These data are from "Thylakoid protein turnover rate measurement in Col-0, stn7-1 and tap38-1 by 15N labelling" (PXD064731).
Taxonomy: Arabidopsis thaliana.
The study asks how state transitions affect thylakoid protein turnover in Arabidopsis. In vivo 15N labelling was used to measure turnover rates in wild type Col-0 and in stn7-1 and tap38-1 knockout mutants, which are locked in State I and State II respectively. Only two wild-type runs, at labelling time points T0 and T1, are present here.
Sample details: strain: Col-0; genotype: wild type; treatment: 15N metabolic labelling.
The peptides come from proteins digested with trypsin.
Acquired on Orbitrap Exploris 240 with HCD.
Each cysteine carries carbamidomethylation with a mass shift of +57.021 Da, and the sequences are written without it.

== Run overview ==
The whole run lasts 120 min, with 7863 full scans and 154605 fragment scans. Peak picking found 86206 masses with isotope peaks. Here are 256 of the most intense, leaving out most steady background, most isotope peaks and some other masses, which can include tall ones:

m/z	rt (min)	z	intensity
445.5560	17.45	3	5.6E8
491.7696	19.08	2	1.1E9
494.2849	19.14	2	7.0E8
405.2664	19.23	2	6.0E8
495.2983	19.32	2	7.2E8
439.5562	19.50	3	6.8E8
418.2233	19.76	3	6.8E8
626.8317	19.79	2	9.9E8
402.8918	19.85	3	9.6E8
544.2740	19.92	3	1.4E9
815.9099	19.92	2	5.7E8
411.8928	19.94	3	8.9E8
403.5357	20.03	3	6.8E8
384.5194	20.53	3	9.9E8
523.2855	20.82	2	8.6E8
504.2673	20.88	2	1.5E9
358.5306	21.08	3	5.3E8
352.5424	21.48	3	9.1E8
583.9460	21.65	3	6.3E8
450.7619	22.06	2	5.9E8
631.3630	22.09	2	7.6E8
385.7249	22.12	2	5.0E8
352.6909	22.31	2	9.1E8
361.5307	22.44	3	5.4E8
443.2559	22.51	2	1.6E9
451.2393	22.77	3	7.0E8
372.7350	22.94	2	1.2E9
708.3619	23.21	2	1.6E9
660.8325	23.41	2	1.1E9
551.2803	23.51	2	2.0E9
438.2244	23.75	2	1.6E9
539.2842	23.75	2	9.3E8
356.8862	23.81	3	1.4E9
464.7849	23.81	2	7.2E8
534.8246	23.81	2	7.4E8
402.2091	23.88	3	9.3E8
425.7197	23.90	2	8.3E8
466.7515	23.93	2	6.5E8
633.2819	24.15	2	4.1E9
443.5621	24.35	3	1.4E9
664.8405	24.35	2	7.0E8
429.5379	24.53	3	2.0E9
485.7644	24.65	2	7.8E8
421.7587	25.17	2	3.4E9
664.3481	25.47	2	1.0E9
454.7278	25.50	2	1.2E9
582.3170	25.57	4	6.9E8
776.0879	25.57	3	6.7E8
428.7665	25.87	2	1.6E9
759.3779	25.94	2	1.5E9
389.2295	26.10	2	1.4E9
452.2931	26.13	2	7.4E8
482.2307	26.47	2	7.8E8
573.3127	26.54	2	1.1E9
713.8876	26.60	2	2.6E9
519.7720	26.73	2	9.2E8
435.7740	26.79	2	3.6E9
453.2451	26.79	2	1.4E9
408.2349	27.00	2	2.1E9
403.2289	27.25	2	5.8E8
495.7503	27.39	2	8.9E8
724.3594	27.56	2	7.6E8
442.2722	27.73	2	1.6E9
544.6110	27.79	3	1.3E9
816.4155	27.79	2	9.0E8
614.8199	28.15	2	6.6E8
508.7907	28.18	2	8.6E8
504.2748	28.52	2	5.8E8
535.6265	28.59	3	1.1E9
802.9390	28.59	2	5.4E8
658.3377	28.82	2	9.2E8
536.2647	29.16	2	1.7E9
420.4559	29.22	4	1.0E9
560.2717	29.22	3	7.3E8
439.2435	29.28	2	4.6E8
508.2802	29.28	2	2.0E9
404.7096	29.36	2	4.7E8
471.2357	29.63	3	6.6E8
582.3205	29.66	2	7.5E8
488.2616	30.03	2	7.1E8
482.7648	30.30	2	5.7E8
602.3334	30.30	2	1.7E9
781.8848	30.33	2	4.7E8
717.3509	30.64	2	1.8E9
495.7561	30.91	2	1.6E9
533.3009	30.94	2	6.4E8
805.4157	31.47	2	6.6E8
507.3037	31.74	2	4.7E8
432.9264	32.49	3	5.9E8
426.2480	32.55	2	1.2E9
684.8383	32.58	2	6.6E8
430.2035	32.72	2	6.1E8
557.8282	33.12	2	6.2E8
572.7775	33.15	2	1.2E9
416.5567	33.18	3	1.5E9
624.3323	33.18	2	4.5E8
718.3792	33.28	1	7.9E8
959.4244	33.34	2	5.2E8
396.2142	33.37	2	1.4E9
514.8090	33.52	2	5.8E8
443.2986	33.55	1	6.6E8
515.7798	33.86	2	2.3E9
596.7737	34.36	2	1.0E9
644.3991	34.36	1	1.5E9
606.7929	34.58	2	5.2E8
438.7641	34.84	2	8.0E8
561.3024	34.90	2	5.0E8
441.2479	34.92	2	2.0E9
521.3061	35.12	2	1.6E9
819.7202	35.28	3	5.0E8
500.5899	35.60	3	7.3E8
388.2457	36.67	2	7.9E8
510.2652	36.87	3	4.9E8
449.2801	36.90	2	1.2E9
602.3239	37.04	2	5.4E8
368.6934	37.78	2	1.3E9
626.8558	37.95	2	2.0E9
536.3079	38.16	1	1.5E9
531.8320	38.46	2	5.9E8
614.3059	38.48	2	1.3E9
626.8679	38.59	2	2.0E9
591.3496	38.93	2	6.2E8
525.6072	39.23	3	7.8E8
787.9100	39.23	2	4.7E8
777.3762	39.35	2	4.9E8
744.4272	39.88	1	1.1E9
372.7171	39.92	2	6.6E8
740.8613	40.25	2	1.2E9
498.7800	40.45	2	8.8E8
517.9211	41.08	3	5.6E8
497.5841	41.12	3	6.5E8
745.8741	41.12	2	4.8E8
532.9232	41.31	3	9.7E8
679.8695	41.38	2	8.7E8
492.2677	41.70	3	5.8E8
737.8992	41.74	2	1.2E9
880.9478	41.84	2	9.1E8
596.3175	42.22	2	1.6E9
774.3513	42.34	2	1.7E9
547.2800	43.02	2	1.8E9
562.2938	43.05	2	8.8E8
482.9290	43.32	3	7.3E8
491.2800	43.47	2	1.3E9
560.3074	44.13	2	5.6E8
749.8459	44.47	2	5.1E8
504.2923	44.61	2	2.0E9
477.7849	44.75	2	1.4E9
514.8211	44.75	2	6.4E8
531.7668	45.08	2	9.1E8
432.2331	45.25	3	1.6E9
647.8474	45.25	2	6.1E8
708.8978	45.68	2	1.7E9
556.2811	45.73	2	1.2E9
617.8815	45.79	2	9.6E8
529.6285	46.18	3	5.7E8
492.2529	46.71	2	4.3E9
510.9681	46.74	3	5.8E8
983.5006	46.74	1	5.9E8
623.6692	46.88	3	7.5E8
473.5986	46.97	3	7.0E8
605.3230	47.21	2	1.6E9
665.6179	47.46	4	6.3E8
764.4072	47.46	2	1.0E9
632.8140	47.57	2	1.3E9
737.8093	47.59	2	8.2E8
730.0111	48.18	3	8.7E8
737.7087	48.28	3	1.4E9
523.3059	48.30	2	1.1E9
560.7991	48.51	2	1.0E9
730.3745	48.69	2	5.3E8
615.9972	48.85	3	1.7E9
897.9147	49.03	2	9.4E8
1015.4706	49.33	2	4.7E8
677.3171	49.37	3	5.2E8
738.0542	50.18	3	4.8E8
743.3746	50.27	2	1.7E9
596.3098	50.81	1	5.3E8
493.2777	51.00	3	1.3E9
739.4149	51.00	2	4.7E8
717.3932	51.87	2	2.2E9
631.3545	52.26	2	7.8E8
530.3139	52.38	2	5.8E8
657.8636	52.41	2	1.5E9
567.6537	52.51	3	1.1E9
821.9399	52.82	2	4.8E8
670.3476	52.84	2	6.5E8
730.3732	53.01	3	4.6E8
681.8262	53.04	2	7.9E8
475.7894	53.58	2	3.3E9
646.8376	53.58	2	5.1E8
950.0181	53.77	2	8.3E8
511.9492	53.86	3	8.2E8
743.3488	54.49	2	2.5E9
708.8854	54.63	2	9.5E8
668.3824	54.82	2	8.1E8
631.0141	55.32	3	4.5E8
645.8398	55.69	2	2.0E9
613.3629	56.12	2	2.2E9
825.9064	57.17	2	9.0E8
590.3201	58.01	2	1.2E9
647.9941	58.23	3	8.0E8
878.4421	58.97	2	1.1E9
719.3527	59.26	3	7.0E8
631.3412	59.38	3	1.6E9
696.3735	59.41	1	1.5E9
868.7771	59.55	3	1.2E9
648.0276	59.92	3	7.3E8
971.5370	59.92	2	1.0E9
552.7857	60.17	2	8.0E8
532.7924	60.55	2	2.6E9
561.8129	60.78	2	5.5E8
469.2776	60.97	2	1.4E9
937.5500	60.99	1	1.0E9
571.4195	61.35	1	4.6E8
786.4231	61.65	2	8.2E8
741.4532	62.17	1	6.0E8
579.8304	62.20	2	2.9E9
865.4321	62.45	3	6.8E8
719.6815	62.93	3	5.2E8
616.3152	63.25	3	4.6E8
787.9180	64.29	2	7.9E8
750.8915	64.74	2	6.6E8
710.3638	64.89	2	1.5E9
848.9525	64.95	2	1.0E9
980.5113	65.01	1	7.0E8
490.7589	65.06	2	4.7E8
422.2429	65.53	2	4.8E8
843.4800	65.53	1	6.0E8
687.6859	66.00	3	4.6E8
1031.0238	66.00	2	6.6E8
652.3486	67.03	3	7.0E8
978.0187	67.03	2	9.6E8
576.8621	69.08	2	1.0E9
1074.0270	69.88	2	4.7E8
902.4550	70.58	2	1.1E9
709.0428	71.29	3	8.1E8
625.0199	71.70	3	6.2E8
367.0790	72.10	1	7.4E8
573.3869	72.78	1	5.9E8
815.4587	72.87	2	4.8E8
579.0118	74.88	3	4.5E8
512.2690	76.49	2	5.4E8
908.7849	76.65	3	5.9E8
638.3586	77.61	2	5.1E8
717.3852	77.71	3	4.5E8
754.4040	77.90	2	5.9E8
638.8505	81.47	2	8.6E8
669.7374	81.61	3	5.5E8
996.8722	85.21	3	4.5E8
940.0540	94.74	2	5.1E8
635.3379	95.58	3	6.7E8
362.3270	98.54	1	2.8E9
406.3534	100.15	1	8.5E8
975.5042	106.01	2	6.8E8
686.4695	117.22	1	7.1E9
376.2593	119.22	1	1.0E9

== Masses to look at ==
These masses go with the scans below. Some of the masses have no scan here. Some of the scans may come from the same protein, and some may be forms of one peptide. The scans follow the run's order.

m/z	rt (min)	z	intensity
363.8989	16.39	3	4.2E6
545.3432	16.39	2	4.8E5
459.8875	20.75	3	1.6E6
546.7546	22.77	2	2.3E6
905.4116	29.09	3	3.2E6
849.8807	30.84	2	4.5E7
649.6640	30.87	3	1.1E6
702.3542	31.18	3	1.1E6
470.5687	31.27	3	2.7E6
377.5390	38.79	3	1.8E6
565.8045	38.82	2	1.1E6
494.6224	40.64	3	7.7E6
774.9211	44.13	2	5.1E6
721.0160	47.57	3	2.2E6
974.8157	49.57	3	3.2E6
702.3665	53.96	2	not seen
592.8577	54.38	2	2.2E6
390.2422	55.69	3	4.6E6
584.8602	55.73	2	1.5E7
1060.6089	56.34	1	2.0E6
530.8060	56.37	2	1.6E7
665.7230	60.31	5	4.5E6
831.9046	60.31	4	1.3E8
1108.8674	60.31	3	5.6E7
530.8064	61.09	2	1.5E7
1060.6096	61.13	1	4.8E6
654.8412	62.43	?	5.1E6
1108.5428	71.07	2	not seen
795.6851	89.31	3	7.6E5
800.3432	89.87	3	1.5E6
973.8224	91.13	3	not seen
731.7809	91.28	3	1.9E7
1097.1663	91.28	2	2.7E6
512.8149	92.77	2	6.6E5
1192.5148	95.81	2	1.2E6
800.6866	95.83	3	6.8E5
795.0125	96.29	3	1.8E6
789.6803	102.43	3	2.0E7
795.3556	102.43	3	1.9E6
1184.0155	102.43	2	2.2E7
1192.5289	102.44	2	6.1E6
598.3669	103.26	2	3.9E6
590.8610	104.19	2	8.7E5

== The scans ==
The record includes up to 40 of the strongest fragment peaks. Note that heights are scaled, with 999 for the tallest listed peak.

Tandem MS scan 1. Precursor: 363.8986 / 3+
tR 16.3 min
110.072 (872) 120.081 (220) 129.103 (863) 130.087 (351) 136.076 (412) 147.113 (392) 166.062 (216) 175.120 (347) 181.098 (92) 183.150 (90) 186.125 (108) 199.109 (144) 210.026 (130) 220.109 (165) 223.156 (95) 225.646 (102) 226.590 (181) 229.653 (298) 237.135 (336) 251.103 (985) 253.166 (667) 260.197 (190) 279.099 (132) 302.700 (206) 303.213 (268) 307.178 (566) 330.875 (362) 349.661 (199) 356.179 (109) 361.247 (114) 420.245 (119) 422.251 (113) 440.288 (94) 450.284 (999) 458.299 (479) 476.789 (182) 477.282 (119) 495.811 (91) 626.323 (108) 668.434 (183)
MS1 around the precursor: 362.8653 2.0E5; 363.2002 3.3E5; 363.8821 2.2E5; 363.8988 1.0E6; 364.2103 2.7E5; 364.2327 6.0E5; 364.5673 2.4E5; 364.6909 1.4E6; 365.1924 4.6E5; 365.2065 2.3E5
Proposed peptide: VHGKPLPTIK (0.99)
Matched peaks:
imm H: 110.07
y1-H2O: 129.10
y4: 458.30
y1: 147.11
y9+++: 330.88
y1-NH3: 130.09
b2: 237.14
y4++: 229.65
y2: 260.20
y6: 668.43
y3: 361.25
b4: 422.25
y4-H2O: 440.29
y9++: 495.81

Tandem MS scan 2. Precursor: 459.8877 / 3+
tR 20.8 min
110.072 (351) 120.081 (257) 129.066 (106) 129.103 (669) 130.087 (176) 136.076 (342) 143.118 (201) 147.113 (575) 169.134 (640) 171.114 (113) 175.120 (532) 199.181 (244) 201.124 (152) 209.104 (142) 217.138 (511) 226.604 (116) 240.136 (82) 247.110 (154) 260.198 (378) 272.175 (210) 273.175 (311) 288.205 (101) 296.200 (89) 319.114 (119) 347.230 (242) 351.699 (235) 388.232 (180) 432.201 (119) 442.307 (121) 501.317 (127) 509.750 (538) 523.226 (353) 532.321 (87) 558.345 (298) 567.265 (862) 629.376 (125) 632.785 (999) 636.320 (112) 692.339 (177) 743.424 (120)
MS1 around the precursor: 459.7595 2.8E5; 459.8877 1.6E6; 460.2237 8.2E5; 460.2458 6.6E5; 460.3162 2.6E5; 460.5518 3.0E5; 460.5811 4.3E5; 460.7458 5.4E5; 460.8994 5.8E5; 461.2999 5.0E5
Proposed peptide: IMDSNDLERER (0.99)
Matched peaks:
y10++: 632.79
y9++: 567.27
y8++: 509.75
y1: 175.12
a2: 217.14
y5++: 351.70

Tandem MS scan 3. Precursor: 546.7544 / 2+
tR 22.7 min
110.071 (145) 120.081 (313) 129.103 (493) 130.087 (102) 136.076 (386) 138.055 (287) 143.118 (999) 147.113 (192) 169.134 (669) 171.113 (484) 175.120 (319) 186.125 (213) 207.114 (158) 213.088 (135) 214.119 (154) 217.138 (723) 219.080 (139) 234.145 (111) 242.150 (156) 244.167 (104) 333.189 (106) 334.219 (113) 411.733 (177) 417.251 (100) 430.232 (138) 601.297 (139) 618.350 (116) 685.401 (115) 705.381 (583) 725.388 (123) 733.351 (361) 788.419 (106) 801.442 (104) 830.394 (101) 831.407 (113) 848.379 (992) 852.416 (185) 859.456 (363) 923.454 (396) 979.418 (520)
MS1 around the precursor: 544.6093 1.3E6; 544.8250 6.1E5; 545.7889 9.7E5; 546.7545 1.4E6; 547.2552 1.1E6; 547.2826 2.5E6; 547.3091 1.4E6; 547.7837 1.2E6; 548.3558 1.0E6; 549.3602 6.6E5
Proposed peptide: IMDSNDLER (0.99)
Matched peaks:
y7: 848.38
a2: 217.14
y8: 979.42
y6: 733.35
y1: 175.12
y3: 417.25
Apparently also in the isolation window: AVAM[+15.9949]SATEGLK (2+, m/z 547.28): y1 147.11, b2 171.11, b3 242.15, y6 618.35, y7 705.38, y8 852.42, y9 923.45

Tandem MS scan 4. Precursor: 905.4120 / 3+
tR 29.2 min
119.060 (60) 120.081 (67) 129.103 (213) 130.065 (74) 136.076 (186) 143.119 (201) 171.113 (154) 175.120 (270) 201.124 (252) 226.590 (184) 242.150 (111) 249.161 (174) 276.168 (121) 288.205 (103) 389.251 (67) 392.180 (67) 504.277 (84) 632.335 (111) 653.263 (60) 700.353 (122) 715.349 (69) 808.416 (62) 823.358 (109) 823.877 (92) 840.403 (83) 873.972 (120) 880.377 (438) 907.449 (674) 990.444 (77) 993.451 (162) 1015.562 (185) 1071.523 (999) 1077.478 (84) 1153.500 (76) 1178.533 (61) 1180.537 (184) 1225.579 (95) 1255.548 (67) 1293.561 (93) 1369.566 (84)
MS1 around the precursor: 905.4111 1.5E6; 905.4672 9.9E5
Proposed peptide: QTDGDRWRGLAYDTSDDQQDITR at M+2 (0.55); Q[+0.9840]TDGDRWRGLAYDTSDDQQDITR at M+1 (0.35)
Matched peaks (first sequence):
y1: 175.12
imm Y: 136.08
y2: 276.17
y5: 632.34
y11: 1293.56
y9: 1077.48
y4: 504.28
y8: 990.44
b20-H2O++: 1153.50
y3: 389.25
y10: 1178.53

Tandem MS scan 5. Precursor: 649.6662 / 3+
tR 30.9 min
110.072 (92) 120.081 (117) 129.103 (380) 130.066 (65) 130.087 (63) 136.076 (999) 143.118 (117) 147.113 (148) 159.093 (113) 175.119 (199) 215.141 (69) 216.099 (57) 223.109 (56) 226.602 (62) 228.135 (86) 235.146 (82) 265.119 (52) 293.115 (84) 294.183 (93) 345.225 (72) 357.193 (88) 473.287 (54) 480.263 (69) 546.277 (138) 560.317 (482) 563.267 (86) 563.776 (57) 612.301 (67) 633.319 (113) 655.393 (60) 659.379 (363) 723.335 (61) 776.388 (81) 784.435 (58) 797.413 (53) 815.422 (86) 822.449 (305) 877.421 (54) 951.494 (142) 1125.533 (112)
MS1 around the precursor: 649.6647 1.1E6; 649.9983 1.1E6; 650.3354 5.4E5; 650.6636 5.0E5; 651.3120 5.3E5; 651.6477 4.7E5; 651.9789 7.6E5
Proposed peptide: THHAVLSSYEYVSQGLR (0.99)
Matched peaks:
imm Y: 136.08
y5: 560.32
y6: 659.38
y7: 822.45
y1: 175.12
y8: 951.49
b5: 546.28
b10: 1125.53
imm H: 110.07
b10++: 563.27
b8-H2O: 815.42
internal YE: 293.12
y3: 345.23
internal SQ: 216.10
y4: 473.29
internal YE-CO: 265.12

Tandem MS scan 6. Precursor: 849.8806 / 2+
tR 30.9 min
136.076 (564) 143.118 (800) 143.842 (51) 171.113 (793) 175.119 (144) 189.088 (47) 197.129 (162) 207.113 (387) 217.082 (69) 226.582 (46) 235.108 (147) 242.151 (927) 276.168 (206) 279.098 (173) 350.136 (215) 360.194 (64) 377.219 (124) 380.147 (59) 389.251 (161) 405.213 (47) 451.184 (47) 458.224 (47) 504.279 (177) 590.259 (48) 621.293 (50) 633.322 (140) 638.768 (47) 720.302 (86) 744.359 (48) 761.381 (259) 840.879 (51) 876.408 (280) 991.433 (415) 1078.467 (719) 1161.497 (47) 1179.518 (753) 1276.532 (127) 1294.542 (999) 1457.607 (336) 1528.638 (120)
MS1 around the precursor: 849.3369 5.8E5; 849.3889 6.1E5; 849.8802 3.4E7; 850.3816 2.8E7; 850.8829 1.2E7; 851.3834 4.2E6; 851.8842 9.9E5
Proposed peptide: GLAYDTSDDQQ[+0.9840]DITR (0.98)
Matched peaks:
y11: 1294.54
b3: 242.15
a2: 143.12
b2: 171.11
y10: 1179.52
y9: 1078.47
imm Y: 136.08
y8: 991.43
internal AY-CO: 207.11
y12: 1457.61
y7: 876.41
y6: 761.38
internal AYD: 350.14
y2: 276.17
y4: 504.28
internal YD: 279.10
y3: 389.25
internal AY: 235.11
y1: 175.12
y5: 633.32
y11-H2O: 1276.53
a4: 377.22
y13: 1528.64
y12-H2O++: 720.30
internal DT: 217.08
internal YDT: 380.15
precursor-H2O++: 840.88
b6: 621.29
y6-NH3: 744.36
y10++: 590.26
internal TS: 189.09
y11-H2O++: 638.77
y10-H2O: 1161.50
b4: 405.21
internal AYDT: 451.18

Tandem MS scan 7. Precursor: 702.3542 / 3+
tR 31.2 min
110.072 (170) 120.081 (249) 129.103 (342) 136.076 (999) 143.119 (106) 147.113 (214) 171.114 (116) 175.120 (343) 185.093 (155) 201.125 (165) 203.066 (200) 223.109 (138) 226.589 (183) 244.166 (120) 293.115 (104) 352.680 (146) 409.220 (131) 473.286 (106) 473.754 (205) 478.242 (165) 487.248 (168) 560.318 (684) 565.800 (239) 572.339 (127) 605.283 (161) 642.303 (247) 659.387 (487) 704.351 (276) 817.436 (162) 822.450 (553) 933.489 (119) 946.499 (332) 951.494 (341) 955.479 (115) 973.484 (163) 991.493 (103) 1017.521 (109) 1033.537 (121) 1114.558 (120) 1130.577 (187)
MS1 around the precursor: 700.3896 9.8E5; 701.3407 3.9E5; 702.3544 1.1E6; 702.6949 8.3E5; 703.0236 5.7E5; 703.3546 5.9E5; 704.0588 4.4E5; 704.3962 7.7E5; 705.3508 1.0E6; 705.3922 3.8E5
Relative to scan 5, this peptide measures about 158.06 Da heavier. Recurring here: scan 5's y1, y4, y5, y6, y7 and y8. Shifted by that mass, divided by the ion's charge: that scan's b5 to 704.35 (b7 here), b10++ to 642.30 (b12++ here).
Proposed peptide: TGTHHAVLSSYEYVSQGLR (0.99)
Matched peaks:
imm Y: 136.08
y5: 560.32
y7: 822.45
y6: 659.39
y1: 175.12
y8: 951.49
b7: 704.35
b12++: 642.30
imm H: 110.07
b10-H2O++: 487.25
internal LS: 201.13
b10-H2O: 973.48
b8: 817.44
b6: 605.28
b7++: 352.68
b8++: 409.22
y9: 1114.56
y8-H2O: 933.49
internal AV: 171.11
internal AV-CO: 143.12
y4: 473.29
internal YE: 293.12
b10: 991.49

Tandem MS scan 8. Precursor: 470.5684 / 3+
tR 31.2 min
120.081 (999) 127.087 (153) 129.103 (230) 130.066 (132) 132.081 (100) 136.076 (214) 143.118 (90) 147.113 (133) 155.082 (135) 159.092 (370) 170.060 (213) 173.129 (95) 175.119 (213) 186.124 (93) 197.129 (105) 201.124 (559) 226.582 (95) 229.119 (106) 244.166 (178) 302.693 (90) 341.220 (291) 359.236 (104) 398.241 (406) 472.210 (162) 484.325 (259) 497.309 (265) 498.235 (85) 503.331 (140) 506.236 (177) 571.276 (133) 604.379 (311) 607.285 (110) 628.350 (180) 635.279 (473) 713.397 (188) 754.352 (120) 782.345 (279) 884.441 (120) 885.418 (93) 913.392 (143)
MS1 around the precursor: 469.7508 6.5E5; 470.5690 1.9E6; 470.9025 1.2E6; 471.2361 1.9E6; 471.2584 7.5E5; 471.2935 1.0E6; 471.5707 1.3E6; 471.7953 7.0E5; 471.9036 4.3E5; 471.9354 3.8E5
Proposed peptide: REGYEFMVGPPK (0.99)
Matched peaks:
imm F: 120.08
b5: 635.28
y4: 398.24
y3: 341.22
b6: 782.35
y5: 497.31
y1-H2O: 129.10
imm Y: 136.08
y6: 628.35
y2: 244.17
b4: 506.24
internal GP-CO: 127.09
b7: 913.39
internal GP: 155.08
y1: 147.11
a6: 754.35
a5: 607.29

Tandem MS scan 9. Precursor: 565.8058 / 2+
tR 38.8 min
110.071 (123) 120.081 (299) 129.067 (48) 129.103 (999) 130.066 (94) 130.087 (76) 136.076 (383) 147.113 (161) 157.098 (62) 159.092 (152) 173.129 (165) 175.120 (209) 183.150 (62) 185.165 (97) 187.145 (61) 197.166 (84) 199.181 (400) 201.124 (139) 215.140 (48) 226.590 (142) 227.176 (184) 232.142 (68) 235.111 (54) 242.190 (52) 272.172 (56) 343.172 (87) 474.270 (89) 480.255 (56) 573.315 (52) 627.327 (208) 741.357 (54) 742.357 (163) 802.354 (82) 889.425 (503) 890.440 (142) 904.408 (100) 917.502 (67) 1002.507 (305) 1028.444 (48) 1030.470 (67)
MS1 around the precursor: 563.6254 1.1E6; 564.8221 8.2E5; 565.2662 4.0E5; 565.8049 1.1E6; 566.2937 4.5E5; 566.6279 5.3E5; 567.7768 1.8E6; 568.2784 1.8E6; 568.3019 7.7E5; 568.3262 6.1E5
Proposed peptide: KLFDFAYAR (0.99)
Matched peaks:
y7: 889.43
imm Y: 136.08
y8: 1002.51
imm F: 120.08
y1: 175.12
y5: 627.33
y6: 742.36
y4: 480.26
b2: 242.19

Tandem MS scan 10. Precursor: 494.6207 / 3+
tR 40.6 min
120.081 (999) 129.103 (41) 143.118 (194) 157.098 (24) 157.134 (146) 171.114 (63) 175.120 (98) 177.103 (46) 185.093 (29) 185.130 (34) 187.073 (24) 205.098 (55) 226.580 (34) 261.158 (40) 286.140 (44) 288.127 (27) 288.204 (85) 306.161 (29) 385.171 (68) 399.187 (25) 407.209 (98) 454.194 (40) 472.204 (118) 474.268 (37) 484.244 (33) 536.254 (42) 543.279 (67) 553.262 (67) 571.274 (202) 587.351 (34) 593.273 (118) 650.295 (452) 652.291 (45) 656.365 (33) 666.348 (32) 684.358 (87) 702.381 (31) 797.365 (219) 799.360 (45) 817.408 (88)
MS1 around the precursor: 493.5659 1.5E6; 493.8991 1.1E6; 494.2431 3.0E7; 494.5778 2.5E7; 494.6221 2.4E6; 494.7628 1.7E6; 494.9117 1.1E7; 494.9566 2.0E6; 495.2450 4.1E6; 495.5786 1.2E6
Proposed peptide: unknown
Seems to contain ions of: GLDDIADIR (2+, m/z 494.26): b2 171.11, y1 175.12, b3 286.14, y2 288.20, y4 474.27, y5 587.35, y6 702.38, y7 817.41

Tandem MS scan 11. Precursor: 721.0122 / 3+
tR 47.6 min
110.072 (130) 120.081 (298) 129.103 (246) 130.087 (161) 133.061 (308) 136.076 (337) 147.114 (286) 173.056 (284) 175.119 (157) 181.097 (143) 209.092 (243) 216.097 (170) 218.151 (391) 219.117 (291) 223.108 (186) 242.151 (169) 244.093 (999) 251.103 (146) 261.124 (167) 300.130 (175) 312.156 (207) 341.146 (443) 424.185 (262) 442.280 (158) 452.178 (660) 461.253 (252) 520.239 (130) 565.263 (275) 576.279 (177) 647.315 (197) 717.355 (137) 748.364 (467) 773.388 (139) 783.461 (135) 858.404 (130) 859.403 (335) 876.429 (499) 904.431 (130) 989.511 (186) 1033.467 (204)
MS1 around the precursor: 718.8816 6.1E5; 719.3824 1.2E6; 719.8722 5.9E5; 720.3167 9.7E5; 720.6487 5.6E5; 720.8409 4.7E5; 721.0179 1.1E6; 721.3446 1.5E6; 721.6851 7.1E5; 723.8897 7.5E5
Proposed peptide: DGALQMLATNIEYDEHKGR (0.90)
Matched peaks:
b3: 244.09
imm Y: 136.08
b2: 173.06
y9-NH3++: 565.26
y8: 1033.47
a3: 216.10
internal GAL: 242.15
y1: 175.12
y13++: 773.39
imm H: 110.07
internal NIEY: 520.24
y7: 904.43

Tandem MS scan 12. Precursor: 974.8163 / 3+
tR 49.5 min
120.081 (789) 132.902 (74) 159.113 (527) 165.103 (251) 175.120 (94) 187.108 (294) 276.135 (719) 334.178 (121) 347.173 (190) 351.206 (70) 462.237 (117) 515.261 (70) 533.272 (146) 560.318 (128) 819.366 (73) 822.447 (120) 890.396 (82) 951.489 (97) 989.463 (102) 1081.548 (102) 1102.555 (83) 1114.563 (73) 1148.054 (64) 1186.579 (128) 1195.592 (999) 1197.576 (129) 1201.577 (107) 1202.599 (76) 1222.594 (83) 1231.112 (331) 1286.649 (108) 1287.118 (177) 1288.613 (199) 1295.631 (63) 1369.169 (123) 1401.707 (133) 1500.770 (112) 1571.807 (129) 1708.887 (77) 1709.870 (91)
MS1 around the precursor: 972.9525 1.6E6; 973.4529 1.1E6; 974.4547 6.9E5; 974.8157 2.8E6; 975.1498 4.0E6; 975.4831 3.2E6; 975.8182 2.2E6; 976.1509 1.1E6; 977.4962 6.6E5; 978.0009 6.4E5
Against scan 7, this peptide measures about 817.39 Da heavier. Shared peaks include scan 7's y1, y5, y7, y8 and y9.
Proposed peptide: SVFQAPMGTGTHHAVLSSYEYVSQGLR (0.99)
Matched peaks:
y22++: 1195.59
imm F: 120.08
internal FQ: 276.14
a2: 159.11
y23++: 1231.11
b2: 187.11
y11: 1288.61
internal FQA: 347.17
b5: 533.27
y12: 1401.71
y14: 1571.81
y22-H2O++: 1186.58
y5: 560.32
b3: 334.18
y7: 822.45
b4: 462.24
y13: 1500.77
y10: 1201.58
y20++: 1081.55
y8: 951.49
y1: 175.12
y23-NH3++: 1222.59
y15: 1708.89
y9: 1114.56
b5-H2O: 515.26

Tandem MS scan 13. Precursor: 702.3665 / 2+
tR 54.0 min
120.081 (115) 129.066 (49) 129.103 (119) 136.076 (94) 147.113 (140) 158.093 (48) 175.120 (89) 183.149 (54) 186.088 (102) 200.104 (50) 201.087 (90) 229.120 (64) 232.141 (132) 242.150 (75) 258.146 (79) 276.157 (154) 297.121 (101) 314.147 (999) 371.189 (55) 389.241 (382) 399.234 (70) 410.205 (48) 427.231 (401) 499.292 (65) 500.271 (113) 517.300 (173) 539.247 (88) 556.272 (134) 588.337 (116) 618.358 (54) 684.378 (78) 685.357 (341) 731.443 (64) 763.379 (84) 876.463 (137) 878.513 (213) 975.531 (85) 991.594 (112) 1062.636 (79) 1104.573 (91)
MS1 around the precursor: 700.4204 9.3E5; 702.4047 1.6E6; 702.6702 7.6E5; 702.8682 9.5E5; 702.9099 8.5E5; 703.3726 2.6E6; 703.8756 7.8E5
Proposed peptide: EAVEVLDQMITR (0.90)
Matched peaks:
y7: 876.46
y9: 1104.57
b2: 201.09
y1: 175.12
y8: 975.53
y6: 763.38
y1-NH3: 158.09
Apparently also in the isolation window: VNQAIFLLTTGAR (2+, m/z 702.41): y6 618.36, y7 731.44, y8 878.51, y9 991.59, y10 1062.64

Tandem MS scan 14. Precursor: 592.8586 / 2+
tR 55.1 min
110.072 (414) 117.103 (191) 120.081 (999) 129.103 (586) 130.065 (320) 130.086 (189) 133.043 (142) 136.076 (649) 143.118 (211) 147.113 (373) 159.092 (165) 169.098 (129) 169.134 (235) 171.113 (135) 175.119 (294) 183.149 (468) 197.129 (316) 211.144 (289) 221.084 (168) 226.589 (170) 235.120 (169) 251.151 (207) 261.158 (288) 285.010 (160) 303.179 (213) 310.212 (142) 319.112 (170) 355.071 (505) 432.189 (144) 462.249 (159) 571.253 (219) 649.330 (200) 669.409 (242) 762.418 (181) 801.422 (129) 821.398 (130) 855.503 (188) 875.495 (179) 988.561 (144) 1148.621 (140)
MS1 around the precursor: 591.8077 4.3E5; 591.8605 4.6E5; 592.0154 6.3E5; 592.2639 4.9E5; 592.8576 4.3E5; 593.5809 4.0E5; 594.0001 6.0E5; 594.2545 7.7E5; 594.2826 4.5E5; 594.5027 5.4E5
Proposed peptide: VPLILGIW[+31.9898]GGK (0.85)
Matched peaks:
y1-H2O: 129.10
y1: 147.11
b2: 197.13
y3: 261.16
a2: 169.13
y6: 649.33
y1-NH3: 130.09
y7: 762.42
y8: 875.50
imm W: 159.09
b3: 310.21

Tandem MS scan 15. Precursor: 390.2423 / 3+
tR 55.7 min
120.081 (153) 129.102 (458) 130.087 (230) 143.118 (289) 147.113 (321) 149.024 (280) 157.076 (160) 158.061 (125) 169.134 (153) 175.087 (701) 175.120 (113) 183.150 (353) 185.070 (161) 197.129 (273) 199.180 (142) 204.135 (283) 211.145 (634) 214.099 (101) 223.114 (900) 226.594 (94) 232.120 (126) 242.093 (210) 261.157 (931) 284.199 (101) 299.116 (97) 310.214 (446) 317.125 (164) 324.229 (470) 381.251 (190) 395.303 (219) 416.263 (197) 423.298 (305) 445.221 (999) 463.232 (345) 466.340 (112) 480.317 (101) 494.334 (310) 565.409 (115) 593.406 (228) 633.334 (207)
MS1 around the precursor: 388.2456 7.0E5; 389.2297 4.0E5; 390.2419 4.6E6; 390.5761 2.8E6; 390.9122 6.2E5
Compared with scan 14, this peptide measures about 16.00 Da lighter. Recurring here: that scan's b2, b3, y1 and y3. Moved by the same mass: that scan's y6 to 633.33.
Proposed peptide: VPLILGIW[+15.9949]GGK (0.90)
Matched peaks:
y4-H2O: 445.22
y3: 261.16
internal PLI: 324.23
y1-H2O: 129.10
b3: 310.21
y4: 463.23
y1: 147.11
internal PLILG: 494.33
b4: 423.30
y2: 204.14
b2: 197.13
y1-NH3: 130.09
b6: 593.41
a4: 395.30
y6: 633.33
internal W[+15.9949]GG: 317.13
a2: 169.13
y4++: 232.12
a6: 565.41
internal ILG: 284.20

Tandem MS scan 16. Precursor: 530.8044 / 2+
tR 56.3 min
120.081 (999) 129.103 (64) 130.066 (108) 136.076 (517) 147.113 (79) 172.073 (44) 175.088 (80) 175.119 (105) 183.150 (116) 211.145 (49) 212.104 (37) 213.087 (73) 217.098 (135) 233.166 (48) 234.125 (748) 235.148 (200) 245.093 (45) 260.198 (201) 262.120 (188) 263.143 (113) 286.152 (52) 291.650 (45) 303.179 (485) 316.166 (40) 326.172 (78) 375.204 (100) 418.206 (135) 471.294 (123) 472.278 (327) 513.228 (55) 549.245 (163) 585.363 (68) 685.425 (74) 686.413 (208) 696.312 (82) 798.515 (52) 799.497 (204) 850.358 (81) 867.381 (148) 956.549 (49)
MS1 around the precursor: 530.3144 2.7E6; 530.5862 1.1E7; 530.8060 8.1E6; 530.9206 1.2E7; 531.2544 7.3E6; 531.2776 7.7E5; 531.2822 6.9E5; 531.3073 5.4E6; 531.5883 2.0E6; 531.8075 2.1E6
Proposed peptide: NFLTLPN[+0.9840]IK (0.98)
Matched peaks:
imm F: 120.08
a2: 234.13
y4: 472.28
y6: 686.41
y7: 799.50
y2: 260.20
b2: 262.12
internal LP-CO: 183.15
b3: 375.20
y1: 147.11
internal LPN[+0.9840]: 326.17
internal PN[+0.9840]: 213.09
y5: 585.36
y1-H2O: 129.10
internal LP: 211.15
b2-NH3: 245.09

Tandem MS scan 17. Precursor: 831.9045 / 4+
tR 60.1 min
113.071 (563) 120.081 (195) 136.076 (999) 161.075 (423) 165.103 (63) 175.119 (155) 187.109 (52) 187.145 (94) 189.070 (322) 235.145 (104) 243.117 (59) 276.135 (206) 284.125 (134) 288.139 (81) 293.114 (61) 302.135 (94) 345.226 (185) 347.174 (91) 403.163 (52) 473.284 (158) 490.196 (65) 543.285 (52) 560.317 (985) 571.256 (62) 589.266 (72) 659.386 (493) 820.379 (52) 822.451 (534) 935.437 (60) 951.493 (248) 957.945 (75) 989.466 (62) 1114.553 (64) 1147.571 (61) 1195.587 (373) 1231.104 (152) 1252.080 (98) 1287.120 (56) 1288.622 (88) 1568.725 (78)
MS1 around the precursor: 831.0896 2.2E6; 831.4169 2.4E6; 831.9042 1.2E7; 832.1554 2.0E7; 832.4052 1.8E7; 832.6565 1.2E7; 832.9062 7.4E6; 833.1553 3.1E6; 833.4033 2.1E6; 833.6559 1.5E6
Compared with scan 12, this peptide measures about 402.16 Da heavier. Shared peaks include that scan's y1, y5, y7, y8, y9, y11, y22++ and y23++. Moved by the same mass: that scan's b2 to 589.27 (b6 here), b5 to 935.44 (b9 here).
Proposed peptide: GMVDSVFQAPMGTGTHHAVLSSYEYVSQGLR (0.99)
Matched peaks:
imm Y: 136.08
y5: 560.32
y7: 822.45
y6: 659.39
a2: 161.08
y22++: 1195.59
b2: 189.07
y8: 951.49
internal FQ: 276.14
imm F: 120.08
y3: 345.23
y4: 473.28
y1: 175.12
y23++: 1231.10
internal VDS-H2O: 284.13
b24++: 1252.08
internal VDS: 302.14
internal FQA: 347.17
y11: 1288.62
b3: 288.14
b6: 589.27
b5: 490.20
y9: 1114.55
b6-H2O: 571.26
internal YE: 293.11
b9: 935.44
y5-NH3: 543.29
internal SV: 187.11
b4: 403.16

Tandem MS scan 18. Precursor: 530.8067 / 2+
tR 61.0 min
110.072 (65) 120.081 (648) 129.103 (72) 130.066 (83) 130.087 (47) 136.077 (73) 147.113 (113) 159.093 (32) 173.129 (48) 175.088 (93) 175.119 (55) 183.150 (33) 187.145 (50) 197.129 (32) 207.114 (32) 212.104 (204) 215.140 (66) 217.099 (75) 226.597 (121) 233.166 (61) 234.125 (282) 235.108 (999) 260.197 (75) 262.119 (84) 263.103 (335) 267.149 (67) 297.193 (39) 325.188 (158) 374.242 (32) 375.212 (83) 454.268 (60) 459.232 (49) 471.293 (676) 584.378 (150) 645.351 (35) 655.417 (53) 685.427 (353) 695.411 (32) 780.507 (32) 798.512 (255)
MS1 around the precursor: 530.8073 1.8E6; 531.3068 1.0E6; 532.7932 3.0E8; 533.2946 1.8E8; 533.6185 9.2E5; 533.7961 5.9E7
Proposed peptide: N[+0.9840]FLTLPNIK (0.98)
Matched peaks:
a2: 235.11
y4: 471.29
imm F: 120.08
y6: 685.43
b2: 263.10
y7: 798.51
internal PN: 212.10
internal LPN: 325.19
y5: 584.38
y1: 147.11
y2: 260.20
y1-H2O: 129.10
internal LT: 215.14
y4-NH3: 454.27
internal LT-CO: 187.15
y1-NH3: 130.09
internal LT-H2O: 197.13
y7-H2O: 780.51
y3: 374.24

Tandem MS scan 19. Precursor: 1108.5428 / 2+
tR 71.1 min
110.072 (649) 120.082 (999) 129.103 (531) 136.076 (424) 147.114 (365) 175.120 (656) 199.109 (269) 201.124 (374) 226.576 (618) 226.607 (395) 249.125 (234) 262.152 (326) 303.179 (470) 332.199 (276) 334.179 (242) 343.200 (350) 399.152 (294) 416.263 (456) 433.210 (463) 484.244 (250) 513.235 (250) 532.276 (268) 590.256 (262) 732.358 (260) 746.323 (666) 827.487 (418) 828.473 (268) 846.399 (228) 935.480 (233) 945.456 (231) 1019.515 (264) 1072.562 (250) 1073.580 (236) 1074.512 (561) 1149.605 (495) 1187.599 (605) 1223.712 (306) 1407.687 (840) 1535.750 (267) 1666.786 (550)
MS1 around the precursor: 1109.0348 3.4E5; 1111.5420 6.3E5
Proposed peptide: TFTTVMQGYIEEGDLDGALR (0.90)
Matched peaks:
imm F: 120.08
y13: 1407.69
y1: 175.12
y11: 1187.60
y10: 1074.51
y15: 1666.79
b4-H2O: 433.21
y4: 416.26
imm Y: 136.08
internal TV: 201.12
b5-H2O: 532.28
y14: 1535.75
internal GYI: 334.18
b2: 249.13

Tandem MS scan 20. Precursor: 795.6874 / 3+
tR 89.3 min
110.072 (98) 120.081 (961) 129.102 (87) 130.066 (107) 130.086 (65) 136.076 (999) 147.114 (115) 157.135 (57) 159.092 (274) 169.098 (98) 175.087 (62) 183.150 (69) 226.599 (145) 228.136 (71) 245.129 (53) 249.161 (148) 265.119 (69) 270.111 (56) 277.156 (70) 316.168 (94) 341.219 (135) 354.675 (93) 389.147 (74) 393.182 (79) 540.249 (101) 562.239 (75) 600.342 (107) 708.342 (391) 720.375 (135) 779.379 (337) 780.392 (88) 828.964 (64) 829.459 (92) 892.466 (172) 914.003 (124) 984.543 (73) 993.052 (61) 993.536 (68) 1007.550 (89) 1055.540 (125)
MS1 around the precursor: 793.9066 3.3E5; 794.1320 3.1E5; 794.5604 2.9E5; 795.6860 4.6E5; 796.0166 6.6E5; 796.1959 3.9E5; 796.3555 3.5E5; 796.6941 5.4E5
Proposed peptide: QYNLDNMMDGFYIAPAFMDK at M+1 (0.75); Q[+0.9840]YNLDNMMDGFYIAPAFMDK (0.05)
Matched peaks (first sequence):
imm Y: 136.08
imm F: 120.08
y6: 708.34
y7: 779.38
y8: 892.47
internal YI-CO: 249.16
y1: 147.11
y4: 540.25
internal AP: 169.10
internal PAF: 316.17
y6++: 354.68
y1-H2O: 129.10
y3: 393.18
internal PAFMD: 562.24
b3-NH3: 389.15
internal NL: 228.14
internal YI: 277.16
y1-NH3: 130.09

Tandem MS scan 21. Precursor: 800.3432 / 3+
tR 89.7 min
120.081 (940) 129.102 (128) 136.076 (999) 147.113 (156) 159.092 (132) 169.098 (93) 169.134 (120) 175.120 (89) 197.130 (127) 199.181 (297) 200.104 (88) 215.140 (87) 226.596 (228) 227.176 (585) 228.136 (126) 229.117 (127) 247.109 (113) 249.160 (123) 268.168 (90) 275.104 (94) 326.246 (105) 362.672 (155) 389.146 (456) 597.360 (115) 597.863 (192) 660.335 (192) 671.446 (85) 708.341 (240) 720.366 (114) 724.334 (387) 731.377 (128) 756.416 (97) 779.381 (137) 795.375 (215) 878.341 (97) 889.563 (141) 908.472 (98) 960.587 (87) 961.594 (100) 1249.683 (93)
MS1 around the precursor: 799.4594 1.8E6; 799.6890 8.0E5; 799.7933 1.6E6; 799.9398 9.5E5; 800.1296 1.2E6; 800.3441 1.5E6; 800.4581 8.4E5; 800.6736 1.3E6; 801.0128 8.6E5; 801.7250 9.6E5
Proposed peptide: [-17.0265]-QYNLDNM[+15.9949]MDGFYIAPAFM[+15.9949]DK (0.80); [-17.0265]-QYNLDNMM[+15.9949]DGFYIAPAFM[+15.9949]DK (0.10)
Matched peaks (first sequence):
imm Y: 136.08
imm F: 120.08
b3: 389.15
y6: 724.33
y7: 795.38
y6-CH4SO: 660.34
y1: 147.11
y6++: 362.67
y7-CH4SO: 731.38
y1-H2O: 129.10
internal NL: 228.14
a2: 247.11
y8: 908.47
b7: 878.34
b2: 275.10
internal AP: 169.10

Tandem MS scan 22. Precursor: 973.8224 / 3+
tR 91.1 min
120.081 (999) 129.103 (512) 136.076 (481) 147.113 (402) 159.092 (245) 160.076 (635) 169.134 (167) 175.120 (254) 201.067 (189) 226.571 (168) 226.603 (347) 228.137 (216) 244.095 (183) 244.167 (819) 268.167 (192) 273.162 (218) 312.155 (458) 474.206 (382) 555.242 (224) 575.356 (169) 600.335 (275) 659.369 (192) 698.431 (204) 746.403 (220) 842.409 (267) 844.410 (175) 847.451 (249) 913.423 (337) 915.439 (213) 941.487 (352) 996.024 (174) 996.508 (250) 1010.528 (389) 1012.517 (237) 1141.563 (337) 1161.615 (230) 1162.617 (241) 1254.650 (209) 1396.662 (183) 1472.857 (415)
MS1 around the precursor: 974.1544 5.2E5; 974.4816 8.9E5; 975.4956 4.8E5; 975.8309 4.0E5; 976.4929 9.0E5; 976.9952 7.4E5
Proposed peptide: ENPVDPNFPLSADVAVIMYTSGSTGLPK (0.90)
Matched peaks:
imm F: 120.08
y2: 244.17
y1-H2O: 129.10
imm Y: 136.08
internal PVD: 312.16
y1: 147.11
y10: 1010.53
b8: 913.42
y11: 1141.56
y9: 847.45
b5: 555.24
y8: 746.40
y12: 1254.65
y7: 659.37
internal GLP: 268.17
b13: 1396.66
b2: 244.10

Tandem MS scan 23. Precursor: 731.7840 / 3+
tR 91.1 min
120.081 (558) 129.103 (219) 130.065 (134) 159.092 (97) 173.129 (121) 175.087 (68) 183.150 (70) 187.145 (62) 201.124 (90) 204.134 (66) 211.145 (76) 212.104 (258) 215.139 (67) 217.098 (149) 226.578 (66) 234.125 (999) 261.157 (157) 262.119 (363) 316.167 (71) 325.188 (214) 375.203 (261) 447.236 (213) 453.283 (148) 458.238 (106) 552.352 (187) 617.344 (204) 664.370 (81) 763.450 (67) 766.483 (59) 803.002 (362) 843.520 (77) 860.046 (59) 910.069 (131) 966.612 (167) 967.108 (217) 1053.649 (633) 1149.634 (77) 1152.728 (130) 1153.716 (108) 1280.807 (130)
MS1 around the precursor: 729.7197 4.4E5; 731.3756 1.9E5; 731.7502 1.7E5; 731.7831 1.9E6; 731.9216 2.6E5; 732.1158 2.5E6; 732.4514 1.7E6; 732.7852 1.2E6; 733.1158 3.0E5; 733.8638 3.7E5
Proposed peptide: NFLTLPNIKVPLILGIWGGK (0.99)
Matched peaks:
a2: 234.13
y10: 1053.65
imm F: 120.08
b2: 262.12
y15++: 803.00
b3: 375.20
internal PN: 212.10
y1-H2O: 129.10
y18++ isotope: 967.11
internal LPN: 325.19
y4: 447.24
y6: 617.34
internal PNIKV: 552.35
y18++: 966.61
y3: 261.16
internal PNIK: 453.28
y17++: 910.07
y11: 1152.73
y12: 1280.81
b4-H2O: 458.24
imm W: 159.09
y8: 843.52
internal LP: 211.15
internal LP-CO: 183.15
internal LT: 215.14
y2: 204.13
internal LT-CO: 187.15

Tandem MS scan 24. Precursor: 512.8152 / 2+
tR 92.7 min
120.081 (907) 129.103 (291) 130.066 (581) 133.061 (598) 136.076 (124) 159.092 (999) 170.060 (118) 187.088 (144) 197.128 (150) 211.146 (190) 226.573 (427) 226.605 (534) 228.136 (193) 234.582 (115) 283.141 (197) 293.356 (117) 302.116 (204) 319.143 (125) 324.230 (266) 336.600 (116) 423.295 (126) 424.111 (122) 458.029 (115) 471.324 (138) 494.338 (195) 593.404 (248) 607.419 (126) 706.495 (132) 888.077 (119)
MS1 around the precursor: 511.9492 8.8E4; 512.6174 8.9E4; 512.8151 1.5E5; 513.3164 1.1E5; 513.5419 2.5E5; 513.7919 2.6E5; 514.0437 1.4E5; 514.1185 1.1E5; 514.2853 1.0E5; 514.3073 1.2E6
Compared with scan 15, the neutral mass is about 144.09 Da lighter. Recurring here: scan 15's b2, b4 and b6. Moved by the same mass: that scan's y4 to 319.14 (y3 here).
Proposed peptide: VPLILGIWGG (0.99)
Matched peaks:
imm W: 159.09
y2: 133.06
internal PLI: 324.23
b6: 593.40
internal PLILG: 494.34
b2: 197.13
b7: 706.50
b4: 423.30
internal PLILGI: 607.42
y3: 319.14

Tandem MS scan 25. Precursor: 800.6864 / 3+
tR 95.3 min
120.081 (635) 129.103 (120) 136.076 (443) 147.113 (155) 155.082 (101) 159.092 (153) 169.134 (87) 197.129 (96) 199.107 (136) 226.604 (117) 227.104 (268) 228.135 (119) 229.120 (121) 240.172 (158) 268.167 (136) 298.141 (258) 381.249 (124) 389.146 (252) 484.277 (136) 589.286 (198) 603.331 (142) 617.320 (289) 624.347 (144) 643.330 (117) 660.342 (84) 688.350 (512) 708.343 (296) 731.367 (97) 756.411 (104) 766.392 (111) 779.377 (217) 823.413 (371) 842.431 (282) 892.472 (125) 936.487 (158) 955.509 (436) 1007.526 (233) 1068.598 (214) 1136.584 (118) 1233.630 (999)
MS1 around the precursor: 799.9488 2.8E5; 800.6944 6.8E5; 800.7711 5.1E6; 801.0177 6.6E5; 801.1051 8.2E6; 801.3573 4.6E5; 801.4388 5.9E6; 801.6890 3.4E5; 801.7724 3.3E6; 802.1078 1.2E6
Proposed peptide: QYNLDNMM[+15.9949]DGFYIAPAFMDK (0.30); QYNLDNM[+15.9949]MDGFYIAPAFMDK (0.30)
Matched peaks (first sequence):
imm F: 120.08
imm Y: 136.08
y6: 708.34
b3-NH3: 389.15
y7: 779.38
y1: 147.11
y8: 892.47
y1-H2O: 129.10
Apparently also in the isolation window: WAM[+15.9949]LAVPGILVPEALGYGNWVK (3+, m/z 800.77): b6 688.35, y6 766.39, y7 823.41, y8 936.49, b9 955.51, y9 1007.53, b10 1068.60, y11 1233.63

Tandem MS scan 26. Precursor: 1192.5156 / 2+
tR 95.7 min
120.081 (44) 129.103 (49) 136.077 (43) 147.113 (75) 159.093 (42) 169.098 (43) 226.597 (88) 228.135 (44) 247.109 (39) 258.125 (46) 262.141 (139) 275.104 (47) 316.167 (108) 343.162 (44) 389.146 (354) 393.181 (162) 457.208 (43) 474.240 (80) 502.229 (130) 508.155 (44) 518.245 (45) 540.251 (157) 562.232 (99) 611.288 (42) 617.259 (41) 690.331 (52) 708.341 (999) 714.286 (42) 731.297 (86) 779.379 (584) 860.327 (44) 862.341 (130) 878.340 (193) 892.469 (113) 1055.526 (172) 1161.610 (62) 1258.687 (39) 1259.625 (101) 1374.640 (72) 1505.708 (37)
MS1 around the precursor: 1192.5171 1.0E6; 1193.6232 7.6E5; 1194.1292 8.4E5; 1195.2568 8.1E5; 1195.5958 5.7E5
Proposed peptide: QYNLDNMMDGFYIAPAFMDK (0.90)
Matched peaks:
y6: 708.34
y7: 779.38
b3-NH3: 389.15
y9: 1055.53
y3: 393.18
y4: 540.25
y2: 262.14
b7-NH3: 862.34
b4-NH3: 502.23
y8: 892.47
internal PAF: 316.17
y11: 1259.63
internal PAFMD: 562.23
b6-NH3: 731.30
y1: 147.11
y12: 1374.64
y6-H2O: 690.33
y1-H2O: 129.10
b2-NH3: 275.10
internal NL: 228.14
internal NLD: 343.16
imm F: 120.08
internal AP: 169.10
imm Y: 136.08
internal NLDN: 457.21
y5: 611.29
b5-NH3: 617.26

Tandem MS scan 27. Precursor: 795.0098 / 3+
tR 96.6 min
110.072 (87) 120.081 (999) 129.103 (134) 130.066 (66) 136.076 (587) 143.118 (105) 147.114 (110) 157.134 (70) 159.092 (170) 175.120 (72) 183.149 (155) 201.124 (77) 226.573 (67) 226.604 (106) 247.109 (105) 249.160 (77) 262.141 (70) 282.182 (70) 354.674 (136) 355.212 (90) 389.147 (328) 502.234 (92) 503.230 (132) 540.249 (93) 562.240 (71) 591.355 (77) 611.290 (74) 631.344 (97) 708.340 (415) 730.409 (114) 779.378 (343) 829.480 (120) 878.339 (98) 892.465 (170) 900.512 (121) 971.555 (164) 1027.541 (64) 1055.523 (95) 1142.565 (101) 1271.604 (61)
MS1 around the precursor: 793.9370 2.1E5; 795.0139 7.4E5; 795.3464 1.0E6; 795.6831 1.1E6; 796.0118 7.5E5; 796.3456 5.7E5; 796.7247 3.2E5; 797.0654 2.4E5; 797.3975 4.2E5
Against scan 26, the neutral mass is about 1.01 Da lighter. Shared peaks include scan 26's y1, y2, y4, y5, y6, y7, y8 and y9.
Proposed peptide: [-17.0265]-QYNLDNM[+15.9949]MDGFYIAPAFMDK (0.90); [-17.0265]-QYNLDNMM[+15.9949]DGFYIAPAFMDK (0.10)
Matched peaks (first sequence):
imm F: 120.08
imm Y: 136.08
y6: 708.34
y7: 779.38
b3: 389.15
y8: 892.47
y6++: 354.67
y1-H2O: 129.10
y1: 147.11
a2: 247.11
b7: 878.34
y9: 1055.52
y4: 540.25
b4: 502.23
y5: 611.29
internal PAFMD: 562.24
y2: 262.14
internal IAP: 282.18

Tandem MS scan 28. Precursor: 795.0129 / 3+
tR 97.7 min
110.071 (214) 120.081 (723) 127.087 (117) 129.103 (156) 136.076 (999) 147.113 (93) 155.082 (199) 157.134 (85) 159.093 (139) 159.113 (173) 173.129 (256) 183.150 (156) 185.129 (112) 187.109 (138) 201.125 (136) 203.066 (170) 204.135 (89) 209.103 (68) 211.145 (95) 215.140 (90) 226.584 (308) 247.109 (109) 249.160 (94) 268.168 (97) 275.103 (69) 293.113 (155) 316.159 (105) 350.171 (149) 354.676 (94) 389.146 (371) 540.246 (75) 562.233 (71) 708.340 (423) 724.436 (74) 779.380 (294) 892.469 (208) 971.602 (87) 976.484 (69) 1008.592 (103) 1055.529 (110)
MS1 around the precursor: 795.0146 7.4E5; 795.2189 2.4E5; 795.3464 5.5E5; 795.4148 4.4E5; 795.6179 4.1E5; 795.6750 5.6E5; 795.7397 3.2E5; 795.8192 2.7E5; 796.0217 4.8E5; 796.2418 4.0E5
Proposed peptide: [-17.0265]-QYNLDNMM[+15.9949]DGFYIAPAFMDK (0.45); [-17.0265]-QYNLDNM[+15.9949]MDGFYIAPAFMDK (0.40)
Matched peaks (first sequence):
imm Y: 136.08
imm F: 120.08
y6: 708.34
b3: 389.15
y7: 779.38
y8: 892.47
y1-H2O: 129.10
internal IA: 185.13
y9: 1055.53
a2: 247.11
y6++: 354.68
y1: 147.11
internal IA-CO: 157.13
y4: 540.25
internal PAFMD: 562.23
b2: 275.10

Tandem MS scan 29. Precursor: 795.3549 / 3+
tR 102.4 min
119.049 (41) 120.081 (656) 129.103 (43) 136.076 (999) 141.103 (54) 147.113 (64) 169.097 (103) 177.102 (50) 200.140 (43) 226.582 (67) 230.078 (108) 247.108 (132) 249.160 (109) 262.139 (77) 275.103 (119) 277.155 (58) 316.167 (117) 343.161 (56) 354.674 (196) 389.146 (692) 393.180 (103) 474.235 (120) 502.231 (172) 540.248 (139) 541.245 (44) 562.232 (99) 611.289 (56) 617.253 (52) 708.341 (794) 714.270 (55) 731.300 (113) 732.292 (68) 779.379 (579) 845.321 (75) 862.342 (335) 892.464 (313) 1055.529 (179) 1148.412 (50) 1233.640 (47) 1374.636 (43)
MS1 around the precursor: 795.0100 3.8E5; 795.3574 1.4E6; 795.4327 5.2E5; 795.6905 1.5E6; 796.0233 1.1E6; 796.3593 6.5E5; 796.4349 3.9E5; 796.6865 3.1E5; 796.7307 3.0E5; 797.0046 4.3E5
The same neutral mass as scan 26, at another charge, but 7 min later. The peaks in common include that scan's y3, y4, y5, y6, y7, y8, y9 and y12.
Proposed peptide: QYNLDNMMDGFYIAPAFMDK (0.99)
Matched peaks:
imm Y: 136.08
y6: 708.34
b3-NH3: 389.15
imm F: 120.08
y7: 779.38
b7-NH3: 862.34
y8: 892.46
y6++: 354.67
y9: 1055.53
b4-NH3: 502.23
y4: 540.25
b2-NH3: 275.10
internal PAF: 316.17
b6-NH3: 731.30
internal YI-CO: 249.16
internal DN: 230.08
y3: 393.18
internal AP: 169.10
internal PAFMD: 562.23
y2: 262.14
y1: 147.11
internal YI: 277.16
internal NLD: 343.16
y5: 611.29
internal AP-CO: 141.10
b5-NH3: 617.25
y12: 1374.64
y1-H2O: 129.10

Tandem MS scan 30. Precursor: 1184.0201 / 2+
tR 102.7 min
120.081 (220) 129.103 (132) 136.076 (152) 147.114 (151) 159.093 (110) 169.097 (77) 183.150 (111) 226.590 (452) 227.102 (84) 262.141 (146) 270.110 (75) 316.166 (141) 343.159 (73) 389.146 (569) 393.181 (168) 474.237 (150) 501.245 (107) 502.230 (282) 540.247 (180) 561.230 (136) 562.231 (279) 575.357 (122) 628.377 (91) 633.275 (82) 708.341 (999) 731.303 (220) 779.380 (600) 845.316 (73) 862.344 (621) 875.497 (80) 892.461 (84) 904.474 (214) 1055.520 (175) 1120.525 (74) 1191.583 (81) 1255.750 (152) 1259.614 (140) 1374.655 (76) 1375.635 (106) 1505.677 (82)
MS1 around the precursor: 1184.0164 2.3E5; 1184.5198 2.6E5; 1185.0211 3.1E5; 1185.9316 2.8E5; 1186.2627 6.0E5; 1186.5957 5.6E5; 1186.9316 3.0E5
Against scan 27, this peptide measures about 15.98 Da lighter. Recurring here: scan 27's b4, y1, y2, y4, y6, y7, y8 and y9. Moved by the same mass: scan 27's b7 to 862.34.
Proposed peptide: [-17.0265]-QYNLDNMMDGFYIAPAFMDK (0.99)
Matched peaks:
y6: 708.34
b7: 862.34
y7: 779.38
b3: 389.15
b4: 502.23
internal PAFMD: 562.23
imm F: 120.08
b6: 731.30
y4: 540.25
y9: 1055.52
y3: 393.18
imm Y: 136.08
y1: 147.11
a4: 474.24
y2: 262.14
internal PAF: 316.17
y11: 1259.61
y1-H2O: 129.10
y8: 892.46
y13: 1505.68
internal AP: 169.10
y12: 1374.66
b7-NH3: 845.32
internal NLD: 343.16

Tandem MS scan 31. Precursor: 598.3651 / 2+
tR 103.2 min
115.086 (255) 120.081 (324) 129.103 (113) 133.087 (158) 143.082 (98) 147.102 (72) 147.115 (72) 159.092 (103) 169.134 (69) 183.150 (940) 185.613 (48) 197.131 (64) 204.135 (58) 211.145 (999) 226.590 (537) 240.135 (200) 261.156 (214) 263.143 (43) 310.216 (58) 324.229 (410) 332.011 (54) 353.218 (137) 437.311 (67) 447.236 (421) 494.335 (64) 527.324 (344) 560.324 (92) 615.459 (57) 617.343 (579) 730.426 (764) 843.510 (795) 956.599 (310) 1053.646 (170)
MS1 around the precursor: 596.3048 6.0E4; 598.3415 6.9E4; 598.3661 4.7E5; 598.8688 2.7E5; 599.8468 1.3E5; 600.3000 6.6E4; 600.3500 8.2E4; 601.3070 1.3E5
Compared with scan 15, the neutral mass is about 27.01 Da heavier. Recurring here: scan 15's y1, y2 and y3.
Proposed peptide: [+43.0058]-VPLILGIWGGK (0.85)
Matched peaks:
internal PL: 211.15
internal PL-CO: 183.15
y8: 843.51
y7: 730.43
y6: 617.34
y4: 447.24
internal PLI: 324.23
y10++: 527.32
y9: 956.60
a1: 115.09
y3: 261.16
b2: 240.14
y10: 1053.65
b3: 353.22
y1-H2O: 129.10
imm W: 159.09
b1: 143.08
y5: 560.32
y1: 147.12
internal PLIL: 437.31
internal PLILG: 494.34
y2: 204.14

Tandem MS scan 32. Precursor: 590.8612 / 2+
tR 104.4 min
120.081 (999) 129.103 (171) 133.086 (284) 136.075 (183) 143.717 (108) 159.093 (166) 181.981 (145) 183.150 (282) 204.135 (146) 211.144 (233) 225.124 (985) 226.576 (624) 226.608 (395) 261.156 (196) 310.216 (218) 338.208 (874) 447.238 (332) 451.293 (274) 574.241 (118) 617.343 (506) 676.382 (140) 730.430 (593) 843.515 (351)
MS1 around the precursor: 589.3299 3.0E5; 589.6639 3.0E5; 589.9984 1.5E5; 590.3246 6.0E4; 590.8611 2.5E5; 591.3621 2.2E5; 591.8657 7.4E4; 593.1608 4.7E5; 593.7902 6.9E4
Against scan 31, this peptide measures about 15.01 Da lighter. Recurring here: that scan's y2, y3, y4, y6, y7 and y8. Shifted by that mass: scan 31's b2 to 225.12, b3 to 338.21.
Proposed peptide: [+27.9949]-VPLILGIWGGK (0.90)
Matched peaks:
b2: 225.12
b3: 338.21
y7: 730.43
y6: 617.34
y8: 843.52
y4: 447.24
internal PL-CO: 183.15
b4: 451.29
internal PL: 211.14
a3: 310.22
y3: 261.16
y1-H2O: 129.10
imm W: 159.09
y2: 204.14

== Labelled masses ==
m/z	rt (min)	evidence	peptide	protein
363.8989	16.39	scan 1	VHGKPLPTIK	SVR3
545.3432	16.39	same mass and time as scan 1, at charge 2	VHGKPLPTIK	SVR3
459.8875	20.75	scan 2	IMDSNDLERER	SVR3
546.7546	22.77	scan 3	IMDSNDLER	SVR3
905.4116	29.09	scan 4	QTDGDRWRGLAYDTSDDQQDITR at M+2 (uncertain)	RCA
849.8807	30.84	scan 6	GLAYDTSDDQQ[+0.9840]DITR	RCA
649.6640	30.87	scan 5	THHAVLSSYEYVSQGLR	RCA
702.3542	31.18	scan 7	TGTHHAVLSSYEYVSQGLR	RCA
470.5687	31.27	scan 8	REGYEFMVGPPK	SVR3
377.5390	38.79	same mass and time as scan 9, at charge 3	KLFDFAYAR	LACS9
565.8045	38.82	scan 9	KLFDFAYAR	LACS9
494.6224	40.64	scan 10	unknown	-
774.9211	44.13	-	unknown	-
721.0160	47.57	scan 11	DGALQMLATNIEYDEHKGR	SVR3
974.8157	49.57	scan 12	SVFQAPMGTGTHHAVLSSYEYVSQGLR	RCA
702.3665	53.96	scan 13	EAVEVLDQMITR	MEE40
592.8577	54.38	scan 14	VPLILGIW[+31.9898]GGK	RCA
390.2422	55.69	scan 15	VPLILGIW[+15.9949]GGK	RCA
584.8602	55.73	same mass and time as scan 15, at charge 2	VPLILGIW[+15.9949]GGK	RCA
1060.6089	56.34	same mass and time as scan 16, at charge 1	NFLTLPN[+0.9840]IK	RCA
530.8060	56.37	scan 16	NFLTLPN[+0.9840]IK	RCA
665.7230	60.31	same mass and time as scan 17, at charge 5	GMVDSVFQAPMGTGTHHAVLSSYEYVSQGLR	RCA
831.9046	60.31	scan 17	GMVDSVFQAPMGTGTHHAVLSSYEYVSQGLR	RCA
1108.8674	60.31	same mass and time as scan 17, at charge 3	GMVDSVFQAPMGTGTHHAVLSSYEYVSQGLR	RCA
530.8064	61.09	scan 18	N[+0.9840]FLTLPNIK	RCA
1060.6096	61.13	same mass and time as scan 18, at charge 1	N[+0.9840]FLTLPNIK	RCA
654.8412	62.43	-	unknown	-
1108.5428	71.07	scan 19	TFTTVMQGYIEEGDLDGALR	MEE40
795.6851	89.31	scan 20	QYNLDNMMDGFYIAPAFMDK at M+1 (uncertain)	RCA
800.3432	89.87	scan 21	[-17.0265]-QYNLDNM[+15.9949]MDGFYIAPAFM[+15.9949]DK (site uncertain)	RCA
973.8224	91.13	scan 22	ENPVDPNFPLSADVAVIMYTSGSTGLPK	LACS9
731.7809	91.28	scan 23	NFLTLPNIKVPLILGIWGGK	RCA
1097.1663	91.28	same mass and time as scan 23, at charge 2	NFLTLPNIKVPLILGIWGGK	RCA
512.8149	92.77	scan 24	VPLILGIWGG	RCA
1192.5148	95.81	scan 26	QYNLDNMMDGFYIAPAFMDK	RCA
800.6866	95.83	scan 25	QYNLDNMM[+15.9949]DGFYIAPAFMDK (only a guess)	RCA, if the peptide is right
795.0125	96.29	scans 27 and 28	[-17.0265]-QYNLDNM[+15.9949]MDGFYIAPAFMDK (site uncertain)	RCA
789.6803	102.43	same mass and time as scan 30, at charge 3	[-17.0265]-QYNLDNMMDGFYIAPAFMDK	RCA
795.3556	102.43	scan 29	QYNLDNMMDGFYIAPAFMDK	RCA
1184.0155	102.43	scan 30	[-17.0265]-QYNLDNMMDGFYIAPAFMDK	RCA
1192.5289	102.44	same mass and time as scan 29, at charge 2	QYNLDNMMDGFYIAPAFMDK	RCA
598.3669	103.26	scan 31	[+43.0058]-VPLILGIWGGK	RCA
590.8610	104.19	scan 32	[+27.9949]-VPLILGIWGGK	RCA

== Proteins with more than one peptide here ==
- Scans 1, 2, 3, 8 and 11: 5 peptides of Putative elongation factor TypA-like SVR3, chloroplastic (SVR3, F4K410). These scans cover residues 119-129, 279-297, 369-378 and 452-463 of its 675 residues.
- Scans 4, 5, 6, 7, 12, 14, 15, 16, 17, 18, 20, 21, 23, 24, 26, 27, 28, 29, 30, 31 and 32: 11 peptides of Ribulose bisphosphate carboxylase/oxygenase activase, chloroplastic (RCA, P10896). These scans cover residues 65-87, 90-140 and 148-167 of its 474 residues. Scan 25 may belong here too.
- Scans 9 and 22: 2 peptides of Long chain acyl-CoA synthetase 9, chloroplastic (LACS9, Q9CAP8). These scans cover residues 234-261 and 373-381 of its 691 residues.
- Scans 13 and 19: 2 peptides of Pentatricopeptide repeat-containing protein At3g53700, chloroplastic (MEE40, Q9LFF1). These scans cover residues 226-245 and 348-359 of its 754 residues.